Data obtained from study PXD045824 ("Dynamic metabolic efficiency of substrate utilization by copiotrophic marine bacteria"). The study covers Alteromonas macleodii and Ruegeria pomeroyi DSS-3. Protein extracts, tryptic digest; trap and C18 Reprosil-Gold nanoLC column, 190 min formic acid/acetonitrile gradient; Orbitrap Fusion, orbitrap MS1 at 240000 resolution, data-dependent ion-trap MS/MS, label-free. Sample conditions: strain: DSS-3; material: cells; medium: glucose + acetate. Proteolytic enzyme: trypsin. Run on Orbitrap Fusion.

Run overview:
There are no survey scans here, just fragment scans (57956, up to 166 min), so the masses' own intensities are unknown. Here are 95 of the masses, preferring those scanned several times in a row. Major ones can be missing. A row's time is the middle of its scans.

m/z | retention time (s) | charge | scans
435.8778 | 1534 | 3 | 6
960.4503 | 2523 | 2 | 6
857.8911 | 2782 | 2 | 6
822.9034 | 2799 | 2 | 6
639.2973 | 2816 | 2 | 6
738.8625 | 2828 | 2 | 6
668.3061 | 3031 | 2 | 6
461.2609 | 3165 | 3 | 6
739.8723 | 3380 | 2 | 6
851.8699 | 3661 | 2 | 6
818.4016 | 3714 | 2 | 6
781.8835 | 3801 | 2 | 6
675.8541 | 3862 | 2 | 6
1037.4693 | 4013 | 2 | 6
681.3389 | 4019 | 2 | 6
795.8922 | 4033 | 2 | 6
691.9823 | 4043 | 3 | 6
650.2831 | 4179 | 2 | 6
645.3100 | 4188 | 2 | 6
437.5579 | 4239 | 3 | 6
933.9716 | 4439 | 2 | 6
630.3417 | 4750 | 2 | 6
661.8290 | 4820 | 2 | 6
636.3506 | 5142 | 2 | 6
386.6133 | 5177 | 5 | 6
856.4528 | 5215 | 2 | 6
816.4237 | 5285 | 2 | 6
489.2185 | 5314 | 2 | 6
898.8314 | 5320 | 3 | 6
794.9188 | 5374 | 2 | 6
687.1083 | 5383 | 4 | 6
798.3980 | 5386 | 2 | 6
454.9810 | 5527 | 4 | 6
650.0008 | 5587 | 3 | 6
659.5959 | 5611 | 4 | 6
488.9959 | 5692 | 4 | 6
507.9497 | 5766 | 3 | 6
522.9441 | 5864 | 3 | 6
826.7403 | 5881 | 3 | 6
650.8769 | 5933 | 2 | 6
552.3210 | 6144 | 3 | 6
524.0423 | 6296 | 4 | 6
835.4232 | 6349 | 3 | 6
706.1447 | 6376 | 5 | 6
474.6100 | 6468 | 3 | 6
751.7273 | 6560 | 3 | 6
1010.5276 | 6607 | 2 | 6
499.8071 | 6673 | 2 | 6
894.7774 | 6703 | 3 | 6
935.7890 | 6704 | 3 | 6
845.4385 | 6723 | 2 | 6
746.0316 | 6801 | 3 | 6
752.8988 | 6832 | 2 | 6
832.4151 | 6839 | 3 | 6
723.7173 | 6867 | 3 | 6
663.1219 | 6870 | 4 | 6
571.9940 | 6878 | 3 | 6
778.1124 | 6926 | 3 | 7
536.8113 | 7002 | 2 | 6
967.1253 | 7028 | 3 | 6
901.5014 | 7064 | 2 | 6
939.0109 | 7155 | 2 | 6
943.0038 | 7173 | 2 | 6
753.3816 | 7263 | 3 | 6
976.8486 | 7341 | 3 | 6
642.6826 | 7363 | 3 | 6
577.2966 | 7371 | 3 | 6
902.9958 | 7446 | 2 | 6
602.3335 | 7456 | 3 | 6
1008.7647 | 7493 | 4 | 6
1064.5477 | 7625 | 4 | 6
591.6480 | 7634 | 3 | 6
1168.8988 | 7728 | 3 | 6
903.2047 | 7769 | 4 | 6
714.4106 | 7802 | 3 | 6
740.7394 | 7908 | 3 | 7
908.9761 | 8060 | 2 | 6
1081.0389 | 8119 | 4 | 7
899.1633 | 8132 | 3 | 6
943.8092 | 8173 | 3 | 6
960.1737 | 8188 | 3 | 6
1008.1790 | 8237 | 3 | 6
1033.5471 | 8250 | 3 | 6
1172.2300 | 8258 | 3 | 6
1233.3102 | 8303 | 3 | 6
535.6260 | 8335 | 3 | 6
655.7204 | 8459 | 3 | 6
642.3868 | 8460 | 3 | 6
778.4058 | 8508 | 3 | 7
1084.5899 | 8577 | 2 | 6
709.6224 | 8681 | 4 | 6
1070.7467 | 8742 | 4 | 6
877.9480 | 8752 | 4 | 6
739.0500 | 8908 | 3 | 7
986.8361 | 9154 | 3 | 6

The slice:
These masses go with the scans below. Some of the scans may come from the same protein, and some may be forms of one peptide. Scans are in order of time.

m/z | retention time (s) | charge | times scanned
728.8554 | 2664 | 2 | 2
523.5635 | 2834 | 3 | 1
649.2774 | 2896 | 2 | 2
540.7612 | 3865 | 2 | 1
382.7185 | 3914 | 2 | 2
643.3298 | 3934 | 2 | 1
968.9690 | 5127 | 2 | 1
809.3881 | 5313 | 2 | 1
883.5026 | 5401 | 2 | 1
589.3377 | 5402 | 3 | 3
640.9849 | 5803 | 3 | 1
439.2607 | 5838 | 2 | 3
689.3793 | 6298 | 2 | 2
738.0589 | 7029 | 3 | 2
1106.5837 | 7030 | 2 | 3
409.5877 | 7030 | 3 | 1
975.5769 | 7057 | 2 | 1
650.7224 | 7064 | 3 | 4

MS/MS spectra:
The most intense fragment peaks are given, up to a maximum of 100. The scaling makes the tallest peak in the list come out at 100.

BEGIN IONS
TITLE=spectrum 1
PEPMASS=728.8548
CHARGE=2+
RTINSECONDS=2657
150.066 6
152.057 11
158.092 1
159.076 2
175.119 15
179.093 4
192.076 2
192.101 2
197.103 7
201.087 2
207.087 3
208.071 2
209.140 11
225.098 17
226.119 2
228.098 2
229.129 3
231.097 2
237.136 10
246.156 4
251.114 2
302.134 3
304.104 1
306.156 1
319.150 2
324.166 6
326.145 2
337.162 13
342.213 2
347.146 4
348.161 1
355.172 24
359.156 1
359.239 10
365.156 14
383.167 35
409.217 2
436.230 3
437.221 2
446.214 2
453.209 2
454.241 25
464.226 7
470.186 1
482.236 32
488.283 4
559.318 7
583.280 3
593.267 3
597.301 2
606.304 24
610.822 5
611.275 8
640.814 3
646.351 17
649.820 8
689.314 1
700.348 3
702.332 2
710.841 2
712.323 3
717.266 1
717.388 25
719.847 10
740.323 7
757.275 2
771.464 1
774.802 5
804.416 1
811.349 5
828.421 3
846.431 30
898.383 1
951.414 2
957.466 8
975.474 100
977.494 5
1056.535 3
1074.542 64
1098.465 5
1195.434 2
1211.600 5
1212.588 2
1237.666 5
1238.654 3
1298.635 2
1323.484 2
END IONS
Sequence: GTSHVEEASAEIAR [confident]
From: OmpA domain protein (SPO3631, Q5LMD3)
Fragment ions:
158.092  y1-NH3
159.076  b2
175.119  y1
197.103  int SH-CO
201.087  int EA
207.087  int SH-H2O
209.140  int HV-CO
225.098  int SH
228.098  b3-H2O
229.129  y2-NH3
237.136  int HV
246.156  y2
306.156  int SHV-H2O
324.166  int SHV
326.145  int TSH
342.213  y3-NH3
355.172  a4
359.156  int EASA
359.239  y3
365.156  b4-H2O
383.167  b4
453.209  int SHVE
454.241  a5
464.226  b5-H2O
482.236  b5
488.283  y4
559.318  y5
583.280  a6
593.267  b6-H2O
597.301  y11-H2O 2+
606.304  y11 2+
611.275  b6
640.814  y12-H2O 2+
646.351  y6
649.820  y12 2+
700.348  y13 2+
712.323  a7
717.388  y7
719.847  parent-H2O 2+
740.323  b7
811.349  b8
828.421  y8-H2O
846.431  y8
898.383  b9
951.414  b10-H2O
957.466  y9-H2O
975.474  y9
1056.535  y10-H2O
1074.542  y10
1098.465  b11
1211.600  y11
1298.635  y12

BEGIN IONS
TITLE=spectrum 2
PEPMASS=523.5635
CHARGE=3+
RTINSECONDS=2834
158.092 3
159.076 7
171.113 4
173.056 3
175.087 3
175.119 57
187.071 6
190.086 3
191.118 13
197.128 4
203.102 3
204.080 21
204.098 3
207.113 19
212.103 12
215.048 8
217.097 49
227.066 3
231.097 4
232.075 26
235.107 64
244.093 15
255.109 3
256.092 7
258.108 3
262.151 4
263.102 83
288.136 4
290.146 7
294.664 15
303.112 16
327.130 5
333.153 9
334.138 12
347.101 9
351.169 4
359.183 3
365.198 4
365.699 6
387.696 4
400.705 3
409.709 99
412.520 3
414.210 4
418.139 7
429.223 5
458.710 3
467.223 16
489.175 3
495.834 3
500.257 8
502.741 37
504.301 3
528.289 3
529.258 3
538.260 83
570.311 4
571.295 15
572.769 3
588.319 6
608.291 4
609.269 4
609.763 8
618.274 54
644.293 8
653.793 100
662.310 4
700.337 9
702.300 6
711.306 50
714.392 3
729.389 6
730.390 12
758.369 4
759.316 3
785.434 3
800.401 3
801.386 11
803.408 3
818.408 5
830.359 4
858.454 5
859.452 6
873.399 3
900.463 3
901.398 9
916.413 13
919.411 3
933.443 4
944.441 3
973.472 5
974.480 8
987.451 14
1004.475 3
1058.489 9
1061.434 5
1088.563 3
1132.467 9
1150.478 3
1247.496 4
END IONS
Sequence: FDAC[Carbamidomethyl]AADTEAARDR [confident]
From: OmpA domain protein (SPO3631, Q5LMD3)
Fragment ions:
158.092  y1-NH3
159.076  int DA-CO
175.119  y1
187.071  int DA
203.102  int TE-CO
204.080  int AC[Carbamidomethyl]-CO
231.097  int TE
232.075  int AC[Carbamidomethyl]
235.107  a2
258.108  int AAD
263.102  b2
290.146  y2
294.664  y5 2+
303.112  int AC[Carbamidomethyl]A
334.138  b3
347.101  int DAC[Carbamidomethyl]
359.183  y6 2+
400.705  y7-H2O 2+
409.709  y7 2+
412.520  y11 3+
414.210  int AARD
418.139  int DAC[Carbamidomethyl]A
429.223  y3-NH3
458.710  y8-NH3 2+
467.223  y8 2+
500.257  y4-NH3
502.741  y9 2+
529.258  y10-H2O 2+
538.260  y10 2+
570.311  y5-H2O
571.295  y5-NH3
588.319  y5
609.269  y11-H2O 2+
609.763  y11-NH3 2+
618.274  y11 2+
653.793  y12 2+
700.337  y6-NH3
702.300  y13-H2O 2+
711.306  y13 2+
800.401  y7-H2O
801.386  y7-NH3
818.408  y7
916.413  y8-NH3
933.443  y8
987.451  y9-NH3
1004.475  y9
1058.489  y10-NH3

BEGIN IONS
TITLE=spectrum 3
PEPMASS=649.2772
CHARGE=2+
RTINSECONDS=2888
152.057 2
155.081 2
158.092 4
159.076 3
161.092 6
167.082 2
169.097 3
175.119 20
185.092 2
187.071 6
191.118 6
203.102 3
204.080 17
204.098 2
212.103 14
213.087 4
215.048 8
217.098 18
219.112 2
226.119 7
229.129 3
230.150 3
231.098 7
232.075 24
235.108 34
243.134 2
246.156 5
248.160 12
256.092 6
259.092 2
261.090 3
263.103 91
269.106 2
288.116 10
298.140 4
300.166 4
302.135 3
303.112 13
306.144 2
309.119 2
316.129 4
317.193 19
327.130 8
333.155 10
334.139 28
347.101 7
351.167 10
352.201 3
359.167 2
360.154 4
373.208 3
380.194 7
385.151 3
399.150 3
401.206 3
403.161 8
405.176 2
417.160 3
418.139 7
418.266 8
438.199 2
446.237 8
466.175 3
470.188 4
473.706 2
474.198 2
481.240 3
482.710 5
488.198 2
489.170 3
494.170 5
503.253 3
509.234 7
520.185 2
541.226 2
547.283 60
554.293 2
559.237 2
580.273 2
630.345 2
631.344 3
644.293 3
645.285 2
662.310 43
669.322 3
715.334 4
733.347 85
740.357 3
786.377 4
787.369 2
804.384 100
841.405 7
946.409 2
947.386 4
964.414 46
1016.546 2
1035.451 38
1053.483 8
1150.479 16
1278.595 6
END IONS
Compared with scan 2, this peptide measures about 271.13 Da lighter. The peaks in common include scan 2's b2, b3 and y1. Shifted by that mass, divided by the ion's charge: scan 2's y5 to 317.193 (y3 here), y7 to 547.283 (y5 here), y8 to 662.310 (y6 here), y9 to 733.347 (y7 here), y11 2+ to 482.710 (y9 2+ here).
Sequence: FDAC[Carbamidomethyl]AADTEAAR [confident]
From: OmpA domain protein (SPO3631, Q5LMD3)
Fragment ions:
158.092  y1-NH3
159.076  int DA-CO
175.119  y1
187.071  int DA
203.102  int TE-CO
204.080  int AC[Carbamidomethyl]-CO
213.087  int TE-H2O
229.129  y2-NH3
231.098  int TE
232.075  int AC[Carbamidomethyl]
235.108  a2
246.156  y2
263.103  b2
300.166  y3-NH3
302.135  int TEA
303.112  int AC[Carbamidomethyl]A
306.144  a3
316.129  b3-H2O
317.193  y3
334.139  b3
347.101  int DAC[Carbamidomethyl]
417.160  int ADTE
418.139  int DAC[Carbamidomethyl]A
446.237  y4
466.175  a4
473.706  y9-H2O 2+
474.198  y9-NH3 2+
482.710  y9 2+
494.170  b4
547.283  y5
644.293  y6-H2O
645.285  y6-NH3
662.310  y6
715.334  y7-H2O
733.347  y7
786.377  y8-H2O
804.384  y8
946.409  y9-H2O
947.386  y9-NH3
964.414  y9
1035.451  y10
1150.479  y11

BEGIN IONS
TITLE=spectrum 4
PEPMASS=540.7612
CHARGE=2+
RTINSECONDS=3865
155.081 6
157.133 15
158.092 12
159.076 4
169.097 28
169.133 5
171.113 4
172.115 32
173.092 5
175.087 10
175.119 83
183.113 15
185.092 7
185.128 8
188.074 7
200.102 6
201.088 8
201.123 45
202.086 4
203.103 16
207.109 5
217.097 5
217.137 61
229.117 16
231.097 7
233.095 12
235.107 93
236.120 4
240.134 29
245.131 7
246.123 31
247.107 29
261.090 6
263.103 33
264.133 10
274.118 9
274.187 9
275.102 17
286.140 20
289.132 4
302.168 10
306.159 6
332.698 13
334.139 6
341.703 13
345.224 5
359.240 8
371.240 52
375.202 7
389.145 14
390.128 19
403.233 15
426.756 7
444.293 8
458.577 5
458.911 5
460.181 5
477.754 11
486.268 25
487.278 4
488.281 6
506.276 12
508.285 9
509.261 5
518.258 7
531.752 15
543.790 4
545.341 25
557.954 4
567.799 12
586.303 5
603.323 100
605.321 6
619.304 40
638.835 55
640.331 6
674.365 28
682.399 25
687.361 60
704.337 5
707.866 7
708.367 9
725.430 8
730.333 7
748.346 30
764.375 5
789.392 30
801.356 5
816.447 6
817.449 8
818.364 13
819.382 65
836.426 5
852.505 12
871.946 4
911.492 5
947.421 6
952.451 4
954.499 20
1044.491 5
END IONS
Sequence: QYDAPSLMR [confident]
From: DNA polymerase III subunits gamma and tau (SPO3540, Q5LMM3)
Fragment ions:
158.092  y1-NH3
175.119  y1
264.133  a2
274.118  b2-H2O
275.102  b2-NH3
289.132  y2-NH3
302.168  y5 2+
306.159  y2
389.145  b3-H2O
390.128  b3-NH3
460.181  b4-H2O
506.276  y4
531.752  parent-H2O 2+
586.303  y5-NH3
603.323  y5
674.365  y6
789.392  y7
952.451  y8
Further peaks fit a co-eluting peptide: DLGLHTVAVR (2+), giving b2 229.117, y2 274.187, b3 286.140, y3 345.224, y4 444.293, y5 545.341, y6 682.399, y8 852.505

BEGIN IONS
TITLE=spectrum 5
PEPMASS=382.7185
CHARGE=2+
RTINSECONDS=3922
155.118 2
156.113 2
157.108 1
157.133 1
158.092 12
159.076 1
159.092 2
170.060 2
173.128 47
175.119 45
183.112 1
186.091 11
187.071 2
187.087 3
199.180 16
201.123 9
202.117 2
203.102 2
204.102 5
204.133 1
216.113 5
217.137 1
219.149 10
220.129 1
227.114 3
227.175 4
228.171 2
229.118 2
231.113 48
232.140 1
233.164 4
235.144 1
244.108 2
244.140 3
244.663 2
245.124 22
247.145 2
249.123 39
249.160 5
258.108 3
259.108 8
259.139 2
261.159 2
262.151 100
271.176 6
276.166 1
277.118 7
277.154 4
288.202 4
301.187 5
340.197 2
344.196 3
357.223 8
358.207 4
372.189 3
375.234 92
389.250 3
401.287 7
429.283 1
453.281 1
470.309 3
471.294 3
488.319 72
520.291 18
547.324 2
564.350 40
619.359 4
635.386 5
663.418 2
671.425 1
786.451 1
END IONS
Sequence: KSSSISR [possible]
From: histidine kinase (BFV95_0584, A0AB36G1Y9, Alteromonas macleodii), if the peptide is right
Fragment ions:
157.108  y1-H2O
158.092  y1-NH3
175.119  y1
187.087  b4-NH3 2+
244.140  y2-H2O
245.124  y2-NH3
262.151  y2
357.223  y3-H2O
358.207  y3-NH3
372.189  b4-H2O
375.234  y3

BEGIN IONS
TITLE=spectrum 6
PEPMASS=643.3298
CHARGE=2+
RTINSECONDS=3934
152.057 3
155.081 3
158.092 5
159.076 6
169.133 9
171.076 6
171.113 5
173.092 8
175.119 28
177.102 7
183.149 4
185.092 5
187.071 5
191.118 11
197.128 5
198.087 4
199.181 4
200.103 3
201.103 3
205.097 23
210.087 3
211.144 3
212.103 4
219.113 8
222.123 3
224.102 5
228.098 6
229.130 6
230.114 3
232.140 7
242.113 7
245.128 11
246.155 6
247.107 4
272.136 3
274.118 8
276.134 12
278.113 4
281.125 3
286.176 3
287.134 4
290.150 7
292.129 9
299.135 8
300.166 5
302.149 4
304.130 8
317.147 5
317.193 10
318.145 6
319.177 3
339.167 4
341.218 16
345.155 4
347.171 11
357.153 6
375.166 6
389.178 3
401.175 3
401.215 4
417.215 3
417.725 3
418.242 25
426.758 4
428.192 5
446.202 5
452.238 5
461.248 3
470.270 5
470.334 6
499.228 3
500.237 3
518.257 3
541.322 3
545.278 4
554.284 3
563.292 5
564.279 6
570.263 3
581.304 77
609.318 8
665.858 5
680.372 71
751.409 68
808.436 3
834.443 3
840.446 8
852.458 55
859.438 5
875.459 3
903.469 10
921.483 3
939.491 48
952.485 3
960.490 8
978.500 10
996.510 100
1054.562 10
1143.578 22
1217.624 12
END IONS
Sequence: AAFGSTAVYTAAR [confident]
From: OmpA domain protein (SPO3631, Q5LMD3)
Fragment ions:
155.081  int TA-H2O
158.092  y1-NH3
171.113  int AV
173.092  int TA
175.119  y1
177.102  int FG-CO
191.118  int AF-CO
205.097  int FG
219.113  int AF
229.130  y2-NH3
246.155  y2
272.136  b3-H2O
274.118  int FGS-H2O
276.134  int AFG
290.150  b3
292.129  int FGS
300.166  y3-NH3
317.147  int GSTA
317.193  y3
319.177  a4
347.171  b4
401.215  y4-NH3
417.725  y8-H2O 2+
418.242  y4
563.292  y5-H2O
564.279  y5-NH3
581.304  y5
680.372  y6
751.409  y7
834.443  y8-H2O
852.458  y8
921.483  y9-H2O
939.491  y9
978.500  y10-H2O
996.510  y10
1143.578  y11

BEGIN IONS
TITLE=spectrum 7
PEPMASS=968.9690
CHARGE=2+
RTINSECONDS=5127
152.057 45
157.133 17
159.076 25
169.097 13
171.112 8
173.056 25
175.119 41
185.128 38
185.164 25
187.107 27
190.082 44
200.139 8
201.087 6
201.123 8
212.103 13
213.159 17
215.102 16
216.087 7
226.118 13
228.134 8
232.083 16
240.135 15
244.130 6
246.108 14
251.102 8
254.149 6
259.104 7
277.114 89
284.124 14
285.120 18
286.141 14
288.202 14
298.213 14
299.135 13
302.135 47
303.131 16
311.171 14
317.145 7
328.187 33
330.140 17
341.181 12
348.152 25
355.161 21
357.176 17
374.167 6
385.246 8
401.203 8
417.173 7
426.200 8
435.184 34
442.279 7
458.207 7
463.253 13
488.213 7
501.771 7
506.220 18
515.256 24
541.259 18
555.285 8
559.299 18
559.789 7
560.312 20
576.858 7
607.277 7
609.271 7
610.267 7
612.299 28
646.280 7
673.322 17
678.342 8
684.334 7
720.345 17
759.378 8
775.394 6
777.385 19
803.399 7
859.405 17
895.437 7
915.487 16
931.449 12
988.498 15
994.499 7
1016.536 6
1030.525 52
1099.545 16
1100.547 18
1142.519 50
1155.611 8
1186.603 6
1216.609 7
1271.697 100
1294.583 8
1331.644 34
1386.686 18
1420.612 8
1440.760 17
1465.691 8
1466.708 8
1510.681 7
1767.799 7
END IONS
Sequence: IALSSTM[Oxidation]GPGVSVDVASASGN at M+1 [probable]
From: Large ribosomal subunit protein uL1 (rplA, Q5LMQ0)
Fragment ions:
157.133  a2
173.056  y2-NH3
185.128  b2
190.082  y2
212.103  int GPG
226.118  int GVS-H2O
244.130  int GVS
246.108  int SAS
254.149  int PGV
259.104  y3-H2O
277.114  y3
284.124  int SVD-H2O
286.141  int DVA
298.213  b3
302.135  int SVD
303.131  int SASG
311.171  int GPGV
317.145  int ASAS
330.140  y4-H2O
341.181  int PGVS
348.152  y4
385.246  b4
401.203  int VSVD
417.173  y5-H2O
435.184  y5
488.213  y6-H2O
506.220  y6
759.378  b8-H2O
777.385  b8
931.449  b10
1030.525  b11
1099.545  b12-H2O
1100.547  b12-H2O iso1
1142.519  y13-NH3
1216.609  b13
1331.644  b14

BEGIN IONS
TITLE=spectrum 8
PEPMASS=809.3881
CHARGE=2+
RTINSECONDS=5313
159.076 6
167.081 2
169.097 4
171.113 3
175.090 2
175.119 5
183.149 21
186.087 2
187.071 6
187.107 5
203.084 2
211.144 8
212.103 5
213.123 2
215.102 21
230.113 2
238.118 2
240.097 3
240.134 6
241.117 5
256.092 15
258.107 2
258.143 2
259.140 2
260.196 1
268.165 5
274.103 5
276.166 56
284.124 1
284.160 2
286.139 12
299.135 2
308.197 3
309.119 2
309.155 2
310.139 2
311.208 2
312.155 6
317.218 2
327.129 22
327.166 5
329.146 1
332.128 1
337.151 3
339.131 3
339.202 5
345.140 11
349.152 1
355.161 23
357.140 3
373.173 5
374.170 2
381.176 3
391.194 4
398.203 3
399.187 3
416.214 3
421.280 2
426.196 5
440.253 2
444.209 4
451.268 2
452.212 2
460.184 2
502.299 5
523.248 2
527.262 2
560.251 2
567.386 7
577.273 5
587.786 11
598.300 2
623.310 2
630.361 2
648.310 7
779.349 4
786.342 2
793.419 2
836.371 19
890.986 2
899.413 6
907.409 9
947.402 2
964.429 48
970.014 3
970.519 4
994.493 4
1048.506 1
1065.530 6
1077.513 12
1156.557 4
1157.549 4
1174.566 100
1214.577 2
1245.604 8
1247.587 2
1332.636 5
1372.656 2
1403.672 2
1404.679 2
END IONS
Sequence: VDASAPIGAGMAWDTR [confident]
From: DNA polymerase III subunits gamma and tau (SPO3540, Q5LMM3)
Fragment ions:
159.076  int AS
169.097  int AP
171.113  int IG
175.119  y1
183.149  int PI-CO
186.087  int GAG
187.071  int DA
187.107  a2
211.144  int PI
212.103  int ASA-H2O
215.102  b2
230.113  int ASA
256.092  int DAS-H2O
258.143  a3
259.140  y2-NH3
268.165  int PIG
274.103  int DAS
276.166  y2
286.139  b3
327.166  int ASAP
339.202  int APIG
345.140  int DASA
355.161  b4-H2O
373.173  b4
374.170  y3-NH3
391.194  y3
416.214  a5
426.196  b5-H2O
444.209  b5
523.248  b6-H2O
527.262  int PIGAGM
560.251  y4-NH3
577.273  y4
587.786  y11 2+
623.310  y12 2+
648.310  y5
779.349  y6
836.371  y7
907.409  y8
947.402  y9-NH3
964.429  y9
1077.513  y10
1156.557  y11-H2O
1157.549  y11-NH3
1174.566  y11
1245.604  y12
1332.636  y13
1403.672  y14
1404.679  y14 iso1
Further peaks fit a co-eluting peptide: MAEQPTQLYGAGIASNYQGQGLK (3+), giving b2 203.084, y2 260.196, y3 317.218, b3 332.128, b4 460.184, y5 502.299, y6 630.361, b7 786.342, y7 793.419, y9 994.493, y10 1065.530

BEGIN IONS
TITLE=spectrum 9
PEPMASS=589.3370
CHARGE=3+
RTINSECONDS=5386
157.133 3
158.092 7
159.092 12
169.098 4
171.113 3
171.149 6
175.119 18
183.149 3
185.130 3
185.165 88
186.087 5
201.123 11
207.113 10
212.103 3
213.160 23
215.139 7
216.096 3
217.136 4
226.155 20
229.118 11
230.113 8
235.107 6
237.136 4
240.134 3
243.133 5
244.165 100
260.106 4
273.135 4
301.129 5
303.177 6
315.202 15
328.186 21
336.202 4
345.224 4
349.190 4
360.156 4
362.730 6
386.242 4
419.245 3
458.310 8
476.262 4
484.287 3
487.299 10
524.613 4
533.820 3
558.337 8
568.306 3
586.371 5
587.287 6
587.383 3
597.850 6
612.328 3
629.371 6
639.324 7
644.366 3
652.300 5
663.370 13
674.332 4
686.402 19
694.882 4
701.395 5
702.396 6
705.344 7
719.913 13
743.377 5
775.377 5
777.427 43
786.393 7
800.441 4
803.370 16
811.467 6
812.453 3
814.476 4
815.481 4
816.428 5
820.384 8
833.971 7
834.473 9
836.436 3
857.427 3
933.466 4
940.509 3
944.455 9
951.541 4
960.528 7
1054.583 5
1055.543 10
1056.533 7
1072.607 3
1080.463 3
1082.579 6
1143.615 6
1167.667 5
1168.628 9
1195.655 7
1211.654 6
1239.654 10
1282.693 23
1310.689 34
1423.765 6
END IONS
Sequence: VIDLMQVRPSAGLAAPK [confident]
From: OmpA domain protein (SPO3631, Q5LMD3)
Fragment ions:
185.165  a2
213.160  b2
216.096  int SAG
226.155  y2-H2O
240.134  int AAP
244.165  y2
315.202  y3
328.186  b3
360.156  int DLM
386.242  y4
484.287  y10 2+
533.820  y11 2+
597.850  y12 2+
663.370  y13 2+
719.913  y14 2+
777.427  y15 2+
811.467  y9
833.971  y16 2+
834.473  y16 2+ iso1

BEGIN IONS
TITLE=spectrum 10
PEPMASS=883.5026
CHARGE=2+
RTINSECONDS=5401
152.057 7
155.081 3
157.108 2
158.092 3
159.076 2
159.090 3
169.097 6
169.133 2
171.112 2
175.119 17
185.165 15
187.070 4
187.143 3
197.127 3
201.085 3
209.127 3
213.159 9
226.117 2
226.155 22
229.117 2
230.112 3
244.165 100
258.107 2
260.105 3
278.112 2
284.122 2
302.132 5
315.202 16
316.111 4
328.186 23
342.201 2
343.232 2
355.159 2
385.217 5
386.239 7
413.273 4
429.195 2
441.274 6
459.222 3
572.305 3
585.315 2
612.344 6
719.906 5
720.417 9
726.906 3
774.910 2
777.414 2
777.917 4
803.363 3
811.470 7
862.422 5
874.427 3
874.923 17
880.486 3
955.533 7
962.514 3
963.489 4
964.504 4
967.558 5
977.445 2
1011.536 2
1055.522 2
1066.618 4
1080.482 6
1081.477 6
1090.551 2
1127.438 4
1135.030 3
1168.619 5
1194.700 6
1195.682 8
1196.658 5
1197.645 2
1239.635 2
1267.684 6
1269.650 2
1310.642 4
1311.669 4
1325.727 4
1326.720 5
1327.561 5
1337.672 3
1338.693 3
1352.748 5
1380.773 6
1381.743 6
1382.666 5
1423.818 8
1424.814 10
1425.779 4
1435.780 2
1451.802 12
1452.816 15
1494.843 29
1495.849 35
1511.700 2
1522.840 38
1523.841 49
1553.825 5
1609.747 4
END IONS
The same neutral mass as scan 9, at another charge and at about the same time. The peaks in common include scan 9's b2, b3, y2, y3, y4, y9, y14 2+ and y15 2+.
Sequence: VIDLMQVRPSAGLAAPK [confident]
From: OmpA domain protein (SPO3631, Q5LMD3)
Fragment ions:
185.165  a2
213.159  b2
226.155  y2-H2O
244.165  y2
315.202  y3
328.186  b3
342.201  int IDL
386.239  y4
413.273  a4
441.274  b4
572.305  b5
719.906  y14 2+
777.414  y15 2+
811.470  y9
955.533  b8
967.558  y10
1066.618  y11
1194.700  y12
1267.684  b12
1325.727  y13
1326.720  y13 iso1
1380.773  b13
1451.802  b14
1452.816  b14 iso1
1494.843  a15
1495.849  a15 iso1
1522.840  b15
1523.841  b15 iso1
1553.825  y15

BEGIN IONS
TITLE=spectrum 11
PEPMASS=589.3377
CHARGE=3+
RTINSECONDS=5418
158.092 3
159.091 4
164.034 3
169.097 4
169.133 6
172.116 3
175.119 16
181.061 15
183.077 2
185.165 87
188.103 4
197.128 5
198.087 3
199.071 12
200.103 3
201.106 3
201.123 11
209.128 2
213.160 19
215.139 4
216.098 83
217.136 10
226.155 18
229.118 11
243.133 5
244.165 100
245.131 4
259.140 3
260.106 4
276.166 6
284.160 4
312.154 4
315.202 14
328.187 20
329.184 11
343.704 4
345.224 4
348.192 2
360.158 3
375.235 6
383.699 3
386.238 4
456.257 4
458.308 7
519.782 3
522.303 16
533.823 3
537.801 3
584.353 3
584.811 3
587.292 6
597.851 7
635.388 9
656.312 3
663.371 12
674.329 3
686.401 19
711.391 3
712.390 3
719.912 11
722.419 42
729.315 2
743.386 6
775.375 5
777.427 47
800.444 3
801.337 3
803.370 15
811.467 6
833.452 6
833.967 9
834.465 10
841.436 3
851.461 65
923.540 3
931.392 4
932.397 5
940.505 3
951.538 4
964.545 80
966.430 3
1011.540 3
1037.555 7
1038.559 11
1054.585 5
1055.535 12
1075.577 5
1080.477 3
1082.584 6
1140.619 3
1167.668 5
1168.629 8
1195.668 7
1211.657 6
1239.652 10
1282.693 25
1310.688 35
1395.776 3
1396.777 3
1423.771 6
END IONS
Same neutral mass as scan 10, at another charge and at about the same time. The peaks in common include that scan's b2, b3, y2, y3, y4, y9, y14 2+ and y15 2+.
Sequence: VIDLMQVRPSAGLAAPK [confident]
From: OmpA domain protein (SPO3631, Q5LMD3)
Fragment ions:
185.165  a2
198.087  int SAG-H2O
213.160  b2
216.098  int SAG
226.155  y2-H2O
244.165  y2
315.202  y3
328.187  b3
329.184  int SAGL
360.158  int DLM
386.238  y4
533.823  y11 2+
597.851  y12 2+
663.371  y13 2+
719.912  y14 2+
777.427  y15 2+
811.467  y9
833.967  y16 2+
834.465  y16 2+ iso1

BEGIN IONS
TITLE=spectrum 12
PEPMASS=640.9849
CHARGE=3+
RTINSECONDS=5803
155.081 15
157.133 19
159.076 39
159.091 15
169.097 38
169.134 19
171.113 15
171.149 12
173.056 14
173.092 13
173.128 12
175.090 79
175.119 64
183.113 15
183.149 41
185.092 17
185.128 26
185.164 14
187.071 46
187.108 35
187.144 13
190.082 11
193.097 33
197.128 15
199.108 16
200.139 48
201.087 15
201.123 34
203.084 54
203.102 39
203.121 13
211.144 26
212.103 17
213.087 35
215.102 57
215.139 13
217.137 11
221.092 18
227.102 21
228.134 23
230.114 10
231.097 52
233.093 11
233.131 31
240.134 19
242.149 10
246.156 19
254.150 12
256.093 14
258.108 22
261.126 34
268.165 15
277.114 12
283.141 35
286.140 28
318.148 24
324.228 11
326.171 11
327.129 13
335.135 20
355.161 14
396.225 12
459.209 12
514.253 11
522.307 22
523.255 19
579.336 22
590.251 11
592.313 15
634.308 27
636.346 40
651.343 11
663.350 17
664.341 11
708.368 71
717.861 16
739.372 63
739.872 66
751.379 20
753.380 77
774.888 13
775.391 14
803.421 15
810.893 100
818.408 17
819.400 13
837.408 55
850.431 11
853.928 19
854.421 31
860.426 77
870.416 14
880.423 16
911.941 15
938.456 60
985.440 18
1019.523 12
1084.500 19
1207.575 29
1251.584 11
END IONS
Against scan 8, this peptide measures about 303.17 Da heavier. Shared peaks include scan 8's b2, b3 and y1. Shifted by that mass, divided by the ion's charge: that scan's y2 to 579.336 (y4 here), y11 2+ to 739.372 (y13 2+ here), y12 2+ to 774.888 (y14 2+ here).
Sequence: VDASAPIGAGMAWDTRFR [probable]
From: DNA polymerase III subunits gamma and tau (SPO3540, Q5LMM3)
Fragment ions:
159.091  imm. W
175.119  y1
187.108  a2
215.102  b2
286.140  b3
355.161  b4-H2O
523.255  b6-H2O
579.336  y4
634.308  y11 2+
739.372  y13 2+
739.872  y13 2+ iso1
774.888  y14 2+
775.391  y14 2+ iso1
818.408  y15 2+
853.928  y16 2+

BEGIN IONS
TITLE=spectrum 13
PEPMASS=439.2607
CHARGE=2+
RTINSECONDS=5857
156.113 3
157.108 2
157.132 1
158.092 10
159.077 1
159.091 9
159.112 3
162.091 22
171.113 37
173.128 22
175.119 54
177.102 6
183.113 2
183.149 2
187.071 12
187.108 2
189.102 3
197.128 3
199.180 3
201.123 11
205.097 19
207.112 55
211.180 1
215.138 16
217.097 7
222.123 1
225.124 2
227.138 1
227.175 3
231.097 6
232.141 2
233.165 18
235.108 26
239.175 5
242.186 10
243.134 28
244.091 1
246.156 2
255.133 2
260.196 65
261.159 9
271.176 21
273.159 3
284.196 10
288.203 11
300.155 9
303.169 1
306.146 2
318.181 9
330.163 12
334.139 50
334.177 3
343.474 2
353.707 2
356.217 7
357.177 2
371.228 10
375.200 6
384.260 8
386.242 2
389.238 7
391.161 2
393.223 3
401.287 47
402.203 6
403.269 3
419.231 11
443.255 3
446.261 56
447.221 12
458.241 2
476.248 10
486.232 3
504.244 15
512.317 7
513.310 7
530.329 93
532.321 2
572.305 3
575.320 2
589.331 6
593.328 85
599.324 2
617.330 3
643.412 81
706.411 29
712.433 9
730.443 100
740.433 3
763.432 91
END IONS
Sequence: FSIEILR [confident]
From: OmpA domain protein (SPO3631, Q5LMD3)
Fragment ions:
157.108  y1-H2O
158.092  y1-NH3
175.119  y1
207.112  a2
217.097  b2-H2O
235.108  b2
271.176  y2-NH3
288.203  y2
330.163  int SIE
356.217  int IEI
384.260  y3-NH3
401.287  y3
512.317  y4-H2O
530.329  y4
572.305  b5-H2O
643.412  y5
712.433  y6-H2O
730.443  y6

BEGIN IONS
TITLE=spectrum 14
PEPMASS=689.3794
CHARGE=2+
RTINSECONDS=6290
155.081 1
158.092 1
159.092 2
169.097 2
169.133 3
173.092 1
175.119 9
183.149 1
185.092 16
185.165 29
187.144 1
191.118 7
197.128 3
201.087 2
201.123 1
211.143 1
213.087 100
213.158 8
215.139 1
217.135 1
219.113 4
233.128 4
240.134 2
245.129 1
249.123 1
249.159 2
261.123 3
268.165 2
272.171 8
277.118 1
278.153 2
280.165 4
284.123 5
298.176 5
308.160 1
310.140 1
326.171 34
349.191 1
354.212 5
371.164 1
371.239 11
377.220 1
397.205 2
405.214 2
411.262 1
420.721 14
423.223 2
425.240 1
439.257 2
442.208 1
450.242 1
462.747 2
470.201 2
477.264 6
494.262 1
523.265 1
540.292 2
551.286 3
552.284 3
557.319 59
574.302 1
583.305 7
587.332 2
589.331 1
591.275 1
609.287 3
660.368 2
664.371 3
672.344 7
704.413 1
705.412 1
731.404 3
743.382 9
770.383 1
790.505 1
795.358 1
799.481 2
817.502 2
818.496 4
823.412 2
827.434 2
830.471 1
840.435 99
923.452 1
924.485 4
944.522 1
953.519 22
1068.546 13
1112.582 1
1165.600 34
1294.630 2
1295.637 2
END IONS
Sequence: IVPDLPADWPVR [confident]
From: OmpA domain protein (SPO3631, Q5LMD3)
Fragment ions:
158.092  y1-NH3
159.092  imm. W
169.097  int PA
169.133  int VP-CO
175.119  y1
183.149  int LP-CO
185.092  int PD-CO
185.165  a2
197.128  int VP
211.143  int LP
213.087  int PD
213.158  b2
284.123  int PAD
326.171  int PDL
354.212  y3-NH3
371.239  y3
397.205  int DLPA
420.721  y7 2+
423.223  int PDLP
425.240  b4
470.201  int PADW
477.264  y8 2+
494.262  int PDLPA
540.292  y4-NH3
557.319  y4
574.302  y10-H2O 2+
583.305  y10 2+
609.287  int PDLPAD
672.344  y5
743.382  y6
823.412  y7-NH3
840.435  y7
953.519  y8
1068.546  y9
1165.600  y10
Further peaks fit a co-eluting peptide: FAFEKFPGSEPYLTTAMK (3+), giving b2 219.113, y2 278.153, y3 349.191, y5 551.286, y6 664.371, b6 770.383, y7 827.434, y8 924.485, y12 1294.630

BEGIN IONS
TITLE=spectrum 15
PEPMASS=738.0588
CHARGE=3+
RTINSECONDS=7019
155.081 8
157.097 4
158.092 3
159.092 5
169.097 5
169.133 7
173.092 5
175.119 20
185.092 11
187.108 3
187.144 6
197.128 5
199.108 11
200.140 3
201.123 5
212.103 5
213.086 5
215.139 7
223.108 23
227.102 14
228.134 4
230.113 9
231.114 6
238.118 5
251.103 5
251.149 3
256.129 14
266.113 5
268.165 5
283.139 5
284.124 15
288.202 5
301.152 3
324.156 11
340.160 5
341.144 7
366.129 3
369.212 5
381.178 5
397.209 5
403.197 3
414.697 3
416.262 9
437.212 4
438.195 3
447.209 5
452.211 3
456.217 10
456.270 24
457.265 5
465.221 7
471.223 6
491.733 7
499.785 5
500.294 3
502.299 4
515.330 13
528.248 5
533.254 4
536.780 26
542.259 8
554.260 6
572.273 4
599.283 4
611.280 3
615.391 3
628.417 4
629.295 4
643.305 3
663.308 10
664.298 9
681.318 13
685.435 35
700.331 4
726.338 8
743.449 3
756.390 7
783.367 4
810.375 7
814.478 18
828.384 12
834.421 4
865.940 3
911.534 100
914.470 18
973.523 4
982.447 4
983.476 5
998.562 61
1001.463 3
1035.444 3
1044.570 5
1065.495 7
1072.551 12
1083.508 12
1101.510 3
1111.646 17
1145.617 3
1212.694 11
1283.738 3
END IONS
Sequence: QTAGPPEFTATLSPEGLVQLR [confident]
From: OmpA domain protein (SPO3631, Q5LMD3)
Fragment ions:
155.081  int GP
157.097  int SP-CO
158.092  y1-NH3
173.092  int TA
175.119  y1
185.092  int SP
187.144  int TL-CO
197.128  int TL-H2O
199.108  int PE-CO
200.140  int VQ-CO
201.123  int LS
212.103  b2-H2O
213.086  b2-NH3
215.139  int TL
227.102  int PE
228.134  int VQ
230.113  b2
283.139  b3-H2O
284.124  b3-NH3
288.202  y2
301.152  b3
324.156  int PPE
340.160  b4-H2O
341.144  b4-NH3
381.178  int GPPE
397.209  int PEGL
416.262  y3
437.212  b5-H2O
438.195  b5-NH3
456.270  y8 2+
471.223  int PPEF
499.785  y9 2+
515.330  y4
572.273  int PPEFT
628.417  y5
643.305  int PPEFTA
663.308  b7-H2O
664.298  b7-NH3
681.318  b7
685.435  y6
810.375  b8-H2O
814.478  y7
828.384  b8
911.534  y8
998.562  y9
1083.508  b11-H2O
1101.510  b11
1111.646  y10
1212.694  y11
1283.738  y12

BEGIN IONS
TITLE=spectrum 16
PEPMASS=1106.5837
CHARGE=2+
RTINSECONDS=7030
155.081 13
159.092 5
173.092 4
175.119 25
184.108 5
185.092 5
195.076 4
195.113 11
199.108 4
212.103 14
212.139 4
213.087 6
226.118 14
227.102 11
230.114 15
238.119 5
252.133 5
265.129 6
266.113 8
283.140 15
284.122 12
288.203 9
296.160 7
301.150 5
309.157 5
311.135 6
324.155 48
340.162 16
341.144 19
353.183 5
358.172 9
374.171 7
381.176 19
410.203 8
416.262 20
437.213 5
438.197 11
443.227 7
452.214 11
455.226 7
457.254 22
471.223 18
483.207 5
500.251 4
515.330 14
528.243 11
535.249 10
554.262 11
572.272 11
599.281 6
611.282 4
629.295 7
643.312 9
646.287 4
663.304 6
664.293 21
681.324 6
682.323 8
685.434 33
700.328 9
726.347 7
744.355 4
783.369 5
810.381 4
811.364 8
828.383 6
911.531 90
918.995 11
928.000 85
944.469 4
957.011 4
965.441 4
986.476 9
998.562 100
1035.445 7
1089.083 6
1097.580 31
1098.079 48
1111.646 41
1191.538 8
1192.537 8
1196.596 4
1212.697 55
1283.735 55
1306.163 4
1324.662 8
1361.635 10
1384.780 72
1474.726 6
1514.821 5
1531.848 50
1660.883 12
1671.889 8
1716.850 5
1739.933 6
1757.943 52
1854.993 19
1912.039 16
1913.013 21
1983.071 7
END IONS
The same neutral mass as scan 15, in a different charge state and at about the same time. Shared peaks include scan 15's y3, y4, y6, y8, y9, y10, y11 and y12.
Sequence: QTAGPPEFTATLSPEGLVQLR [confident]
From: OmpA domain protein (SPO3631, Q5LMD3)
Fragment ions:
155.081  int GP
173.092  int TA
175.119  y1
185.092  int SP
195.113  int PP
199.108  int PE-CO
212.103  b2-H2O
213.087  b2-NH3
226.118  int AGP
227.102  int PE
230.114  b2
252.133  int GPP
283.140  b3-H2O
284.122  b3-NH3
288.203  y2
301.150  b3
324.155  int PPE
340.162  b4-H2O
341.144  b4-NH3
358.172  b4
374.171  int PEF
381.176  int GPPE
416.262  y3
437.213  b5-H2O
438.197  b5-NH3
455.226  b5
471.223  int PPEF
515.330  y4
535.249  b6-NH3
572.272  int PPEFT
643.312  int PPEFTA
663.304  b7-H2O
664.293  b7-NH3
681.324  b7
685.434  y6
810.381  b8-H2O
811.364  b8-NH3
828.383  b8
911.531  y8
918.995  y17-H2O 2+
928.000  y17 2+
998.562  y9
1097.580  parent-H2O 2+
1098.079  parent-NH3 2+
1111.646  y10
1196.596  b12-H2O
1212.697  y11
1283.735  y12
1384.780  y13
1514.821  y14-NH3
1531.848  y14
1660.883  y15
1739.933  y16-H2O
1757.943  y16
1854.993  y17
1983.071  y19

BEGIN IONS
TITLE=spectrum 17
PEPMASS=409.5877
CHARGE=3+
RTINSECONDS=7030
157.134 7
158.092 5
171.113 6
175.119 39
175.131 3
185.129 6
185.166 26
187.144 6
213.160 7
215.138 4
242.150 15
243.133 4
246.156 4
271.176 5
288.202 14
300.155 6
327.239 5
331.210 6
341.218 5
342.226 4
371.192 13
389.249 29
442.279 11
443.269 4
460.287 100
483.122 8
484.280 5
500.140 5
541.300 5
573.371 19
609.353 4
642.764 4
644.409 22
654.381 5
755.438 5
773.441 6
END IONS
Sequence: VLAGLEALATLR [confident]
From: OmpA domain protein (SPO3631, Q5LMD3)
Fragment ions:
157.134  int LA-CO
158.092  y1-NH3
171.113  int GL
175.119  y1
185.129  int LA
185.166  a2
187.144  int TL-CO
213.160  b2
215.138  int TL
242.150  int LAG
243.133  int LE
271.176  y2-NH3
288.202  y2
300.155  int GLE
341.218  b4
371.192  int AGLE
389.249  y3
442.279  y4-H2O
460.287  y4
573.371  y5
644.409  y6
654.381  b7
755.438  y7-H2O

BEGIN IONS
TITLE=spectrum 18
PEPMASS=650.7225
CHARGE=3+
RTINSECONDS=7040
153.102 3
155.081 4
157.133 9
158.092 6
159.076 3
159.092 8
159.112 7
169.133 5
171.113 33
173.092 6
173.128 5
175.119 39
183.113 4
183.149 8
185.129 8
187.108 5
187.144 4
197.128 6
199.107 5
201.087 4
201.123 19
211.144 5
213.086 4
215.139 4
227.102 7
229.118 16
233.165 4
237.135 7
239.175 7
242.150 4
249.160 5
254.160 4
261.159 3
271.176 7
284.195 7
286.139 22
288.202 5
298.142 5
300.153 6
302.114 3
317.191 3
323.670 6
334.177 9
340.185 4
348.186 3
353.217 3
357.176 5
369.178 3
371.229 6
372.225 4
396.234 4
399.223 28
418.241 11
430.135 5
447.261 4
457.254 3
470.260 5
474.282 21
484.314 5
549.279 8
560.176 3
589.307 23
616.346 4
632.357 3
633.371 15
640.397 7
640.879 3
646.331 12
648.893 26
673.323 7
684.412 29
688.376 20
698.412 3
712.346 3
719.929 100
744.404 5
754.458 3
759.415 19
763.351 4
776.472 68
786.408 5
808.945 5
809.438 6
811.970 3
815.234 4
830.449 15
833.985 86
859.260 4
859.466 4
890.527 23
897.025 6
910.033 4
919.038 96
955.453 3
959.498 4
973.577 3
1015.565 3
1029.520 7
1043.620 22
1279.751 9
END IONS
Sequence: IGLDIAAPRPVLTPFTLR [confident]
From: OmpA domain protein (SPO3631, Q5LMD3)
Fragment ions:
153.102  b2-H2O
157.133  int IA-CO
158.092  y1-NH3
169.133  int PV-CO
171.113  b2
175.119  y1
185.129  int IA
187.144  int LT-CO
197.128  int PV
199.107  int TP
201.123  int LD-CO
215.139  int LT
229.118  int LD
254.160  int PR
271.176  y2-NH3
284.195  b3
286.139  int GLD
288.202  y2
300.153  int DIA
317.191  y5 2+
353.217  int IAAP
371.229  a4
372.225  y3-NH3
396.234  int AAPR
399.223  b4
616.346  y5-NH3
633.371  y5
648.893  y11 2+
684.412  y12 2+
719.929  y13 2+
776.472  y14 2+
833.985  y15 2+
890.527  y16 2+
910.033  y17-H2O 2+
919.038  y17 2+
1043.620  y9
1279.751  y11-NH3
Further peaks fit a co-eluting peptide: AHGNGPASAVGPEPEAAPIEAMGLGWLSTHGSGK (5+), giving y4 348.186, y7 673.323, b9 763.351, y8 786.408

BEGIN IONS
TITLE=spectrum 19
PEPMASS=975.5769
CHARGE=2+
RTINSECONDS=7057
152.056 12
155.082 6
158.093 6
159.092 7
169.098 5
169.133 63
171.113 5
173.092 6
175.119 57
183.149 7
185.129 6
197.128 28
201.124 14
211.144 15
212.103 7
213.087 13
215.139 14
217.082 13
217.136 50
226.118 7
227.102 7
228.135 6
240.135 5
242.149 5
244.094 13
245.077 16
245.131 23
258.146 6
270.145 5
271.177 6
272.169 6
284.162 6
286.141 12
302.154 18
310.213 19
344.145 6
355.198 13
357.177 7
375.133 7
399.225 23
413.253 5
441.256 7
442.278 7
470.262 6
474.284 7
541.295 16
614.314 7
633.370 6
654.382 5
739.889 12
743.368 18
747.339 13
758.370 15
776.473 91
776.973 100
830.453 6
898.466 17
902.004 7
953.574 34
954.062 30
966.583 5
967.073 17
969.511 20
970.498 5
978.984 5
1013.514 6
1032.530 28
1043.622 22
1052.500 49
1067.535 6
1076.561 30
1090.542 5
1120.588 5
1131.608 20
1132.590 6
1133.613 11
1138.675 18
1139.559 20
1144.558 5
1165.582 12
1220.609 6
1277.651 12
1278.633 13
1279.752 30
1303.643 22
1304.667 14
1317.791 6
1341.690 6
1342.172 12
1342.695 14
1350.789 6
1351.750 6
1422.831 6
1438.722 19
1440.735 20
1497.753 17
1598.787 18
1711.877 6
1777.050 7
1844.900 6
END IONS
Same neutral mass as scan 18, at another charge and at about the same time. The peaks in common include that scan's b2, b4, y1, y5, y9 and y14 2+.
Sequence: IGLDIAAPRPVLTPFTLR [probable]
From: OmpA domain protein (SPO3631, Q5LMD3)
Fragment ions:
158.093  y1-NH3
171.113  b2
175.119  y1
271.177  y2-NH3
399.225  b4
633.370  y5
654.382  b7
776.473  y14 2+
776.973  y14 2+ iso1
966.583  parent-H2O 2+
967.073  parent-NH3 2+
1043.622  y9
1279.752  y11-NH3
1317.791  b13
1350.789  y12-NH3

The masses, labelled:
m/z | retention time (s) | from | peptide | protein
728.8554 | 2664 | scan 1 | GTSHVEEASAEIAR | OmpA domain protein (Q5LMD3)
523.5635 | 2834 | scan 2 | FDAC[Carbamidomethyl]AADTEAARDR | OmpA domain protein (Q5LMD3)
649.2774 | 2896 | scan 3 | FDAC[Carbamidomethyl]AADTEAAR | OmpA domain protein (Q5LMD3)
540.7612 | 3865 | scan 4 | QYDAPSLMR | DNA polymerase III subunits gamma and tau (Q5LMM3)
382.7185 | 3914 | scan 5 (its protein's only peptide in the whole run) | KSSSISR (uncertain) | histidine kinase (A0AB36G1Y9), if the peptide is right (rests on one peptide)
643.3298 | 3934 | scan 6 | AAFGSTAVYTAAR | OmpA domain protein (Q5LMD3)
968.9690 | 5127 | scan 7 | IALSSTM[Oxidation]GPGVSVDVASASGN at M+1 | rplA
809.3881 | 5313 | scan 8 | VDASAPIGAGMAWDTR | DNA polymerase III subunits gamma and tau (Q5LMM3)
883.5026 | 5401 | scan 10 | VIDLMQVRPSAGLAAPK | OmpA domain protein (Q5LMD3)
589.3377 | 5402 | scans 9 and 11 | VIDLMQVRPSAGLAAPK | OmpA domain protein (Q5LMD3)
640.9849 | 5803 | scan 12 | VDASAPIGAGMAWDTRFR | DNA polymerase III subunits gamma and tau (Q5LMM3)
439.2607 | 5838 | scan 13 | FSIEILR | OmpA domain protein (Q5LMD3)
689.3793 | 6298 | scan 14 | IVPDLPADWPVR | OmpA domain protein (Q5LMD3)
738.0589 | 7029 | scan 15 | QTAGPPEFTATLSPEGLVQLR | OmpA domain protein (Q5LMD3)
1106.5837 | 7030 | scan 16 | QTAGPPEFTATLSPEGLVQLR | OmpA domain protein (Q5LMD3)
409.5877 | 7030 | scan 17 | VLAGLEALATLR | OmpA domain protein (Q5LMD3)
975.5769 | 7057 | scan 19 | IGLDIAAPRPVLTPFTLR | OmpA domain protein (Q5LMD3)
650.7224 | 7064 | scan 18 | IGLDIAAPRPVLTPFTLR | OmpA domain protein (Q5LMD3)

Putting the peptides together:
- Scans 1, 2, 3, 6, 9, 10, 11, 13, 14, 15, 16, 17, 18 and 19: 10 peptides of OmpA domain protein (SPO3631, Q5LMD3). These scans cover residues 88-111, 214-231, 241-254, 348-368, 386-422 and 437-450 of its 637 residues.
- Scans 4, 8 and 12: 3 peptides of DNA polymerase III subunits gamma and tau (SPO3540, Q5LMM3). These scans cover residues 40-57 and 71-79 of its 153 residues.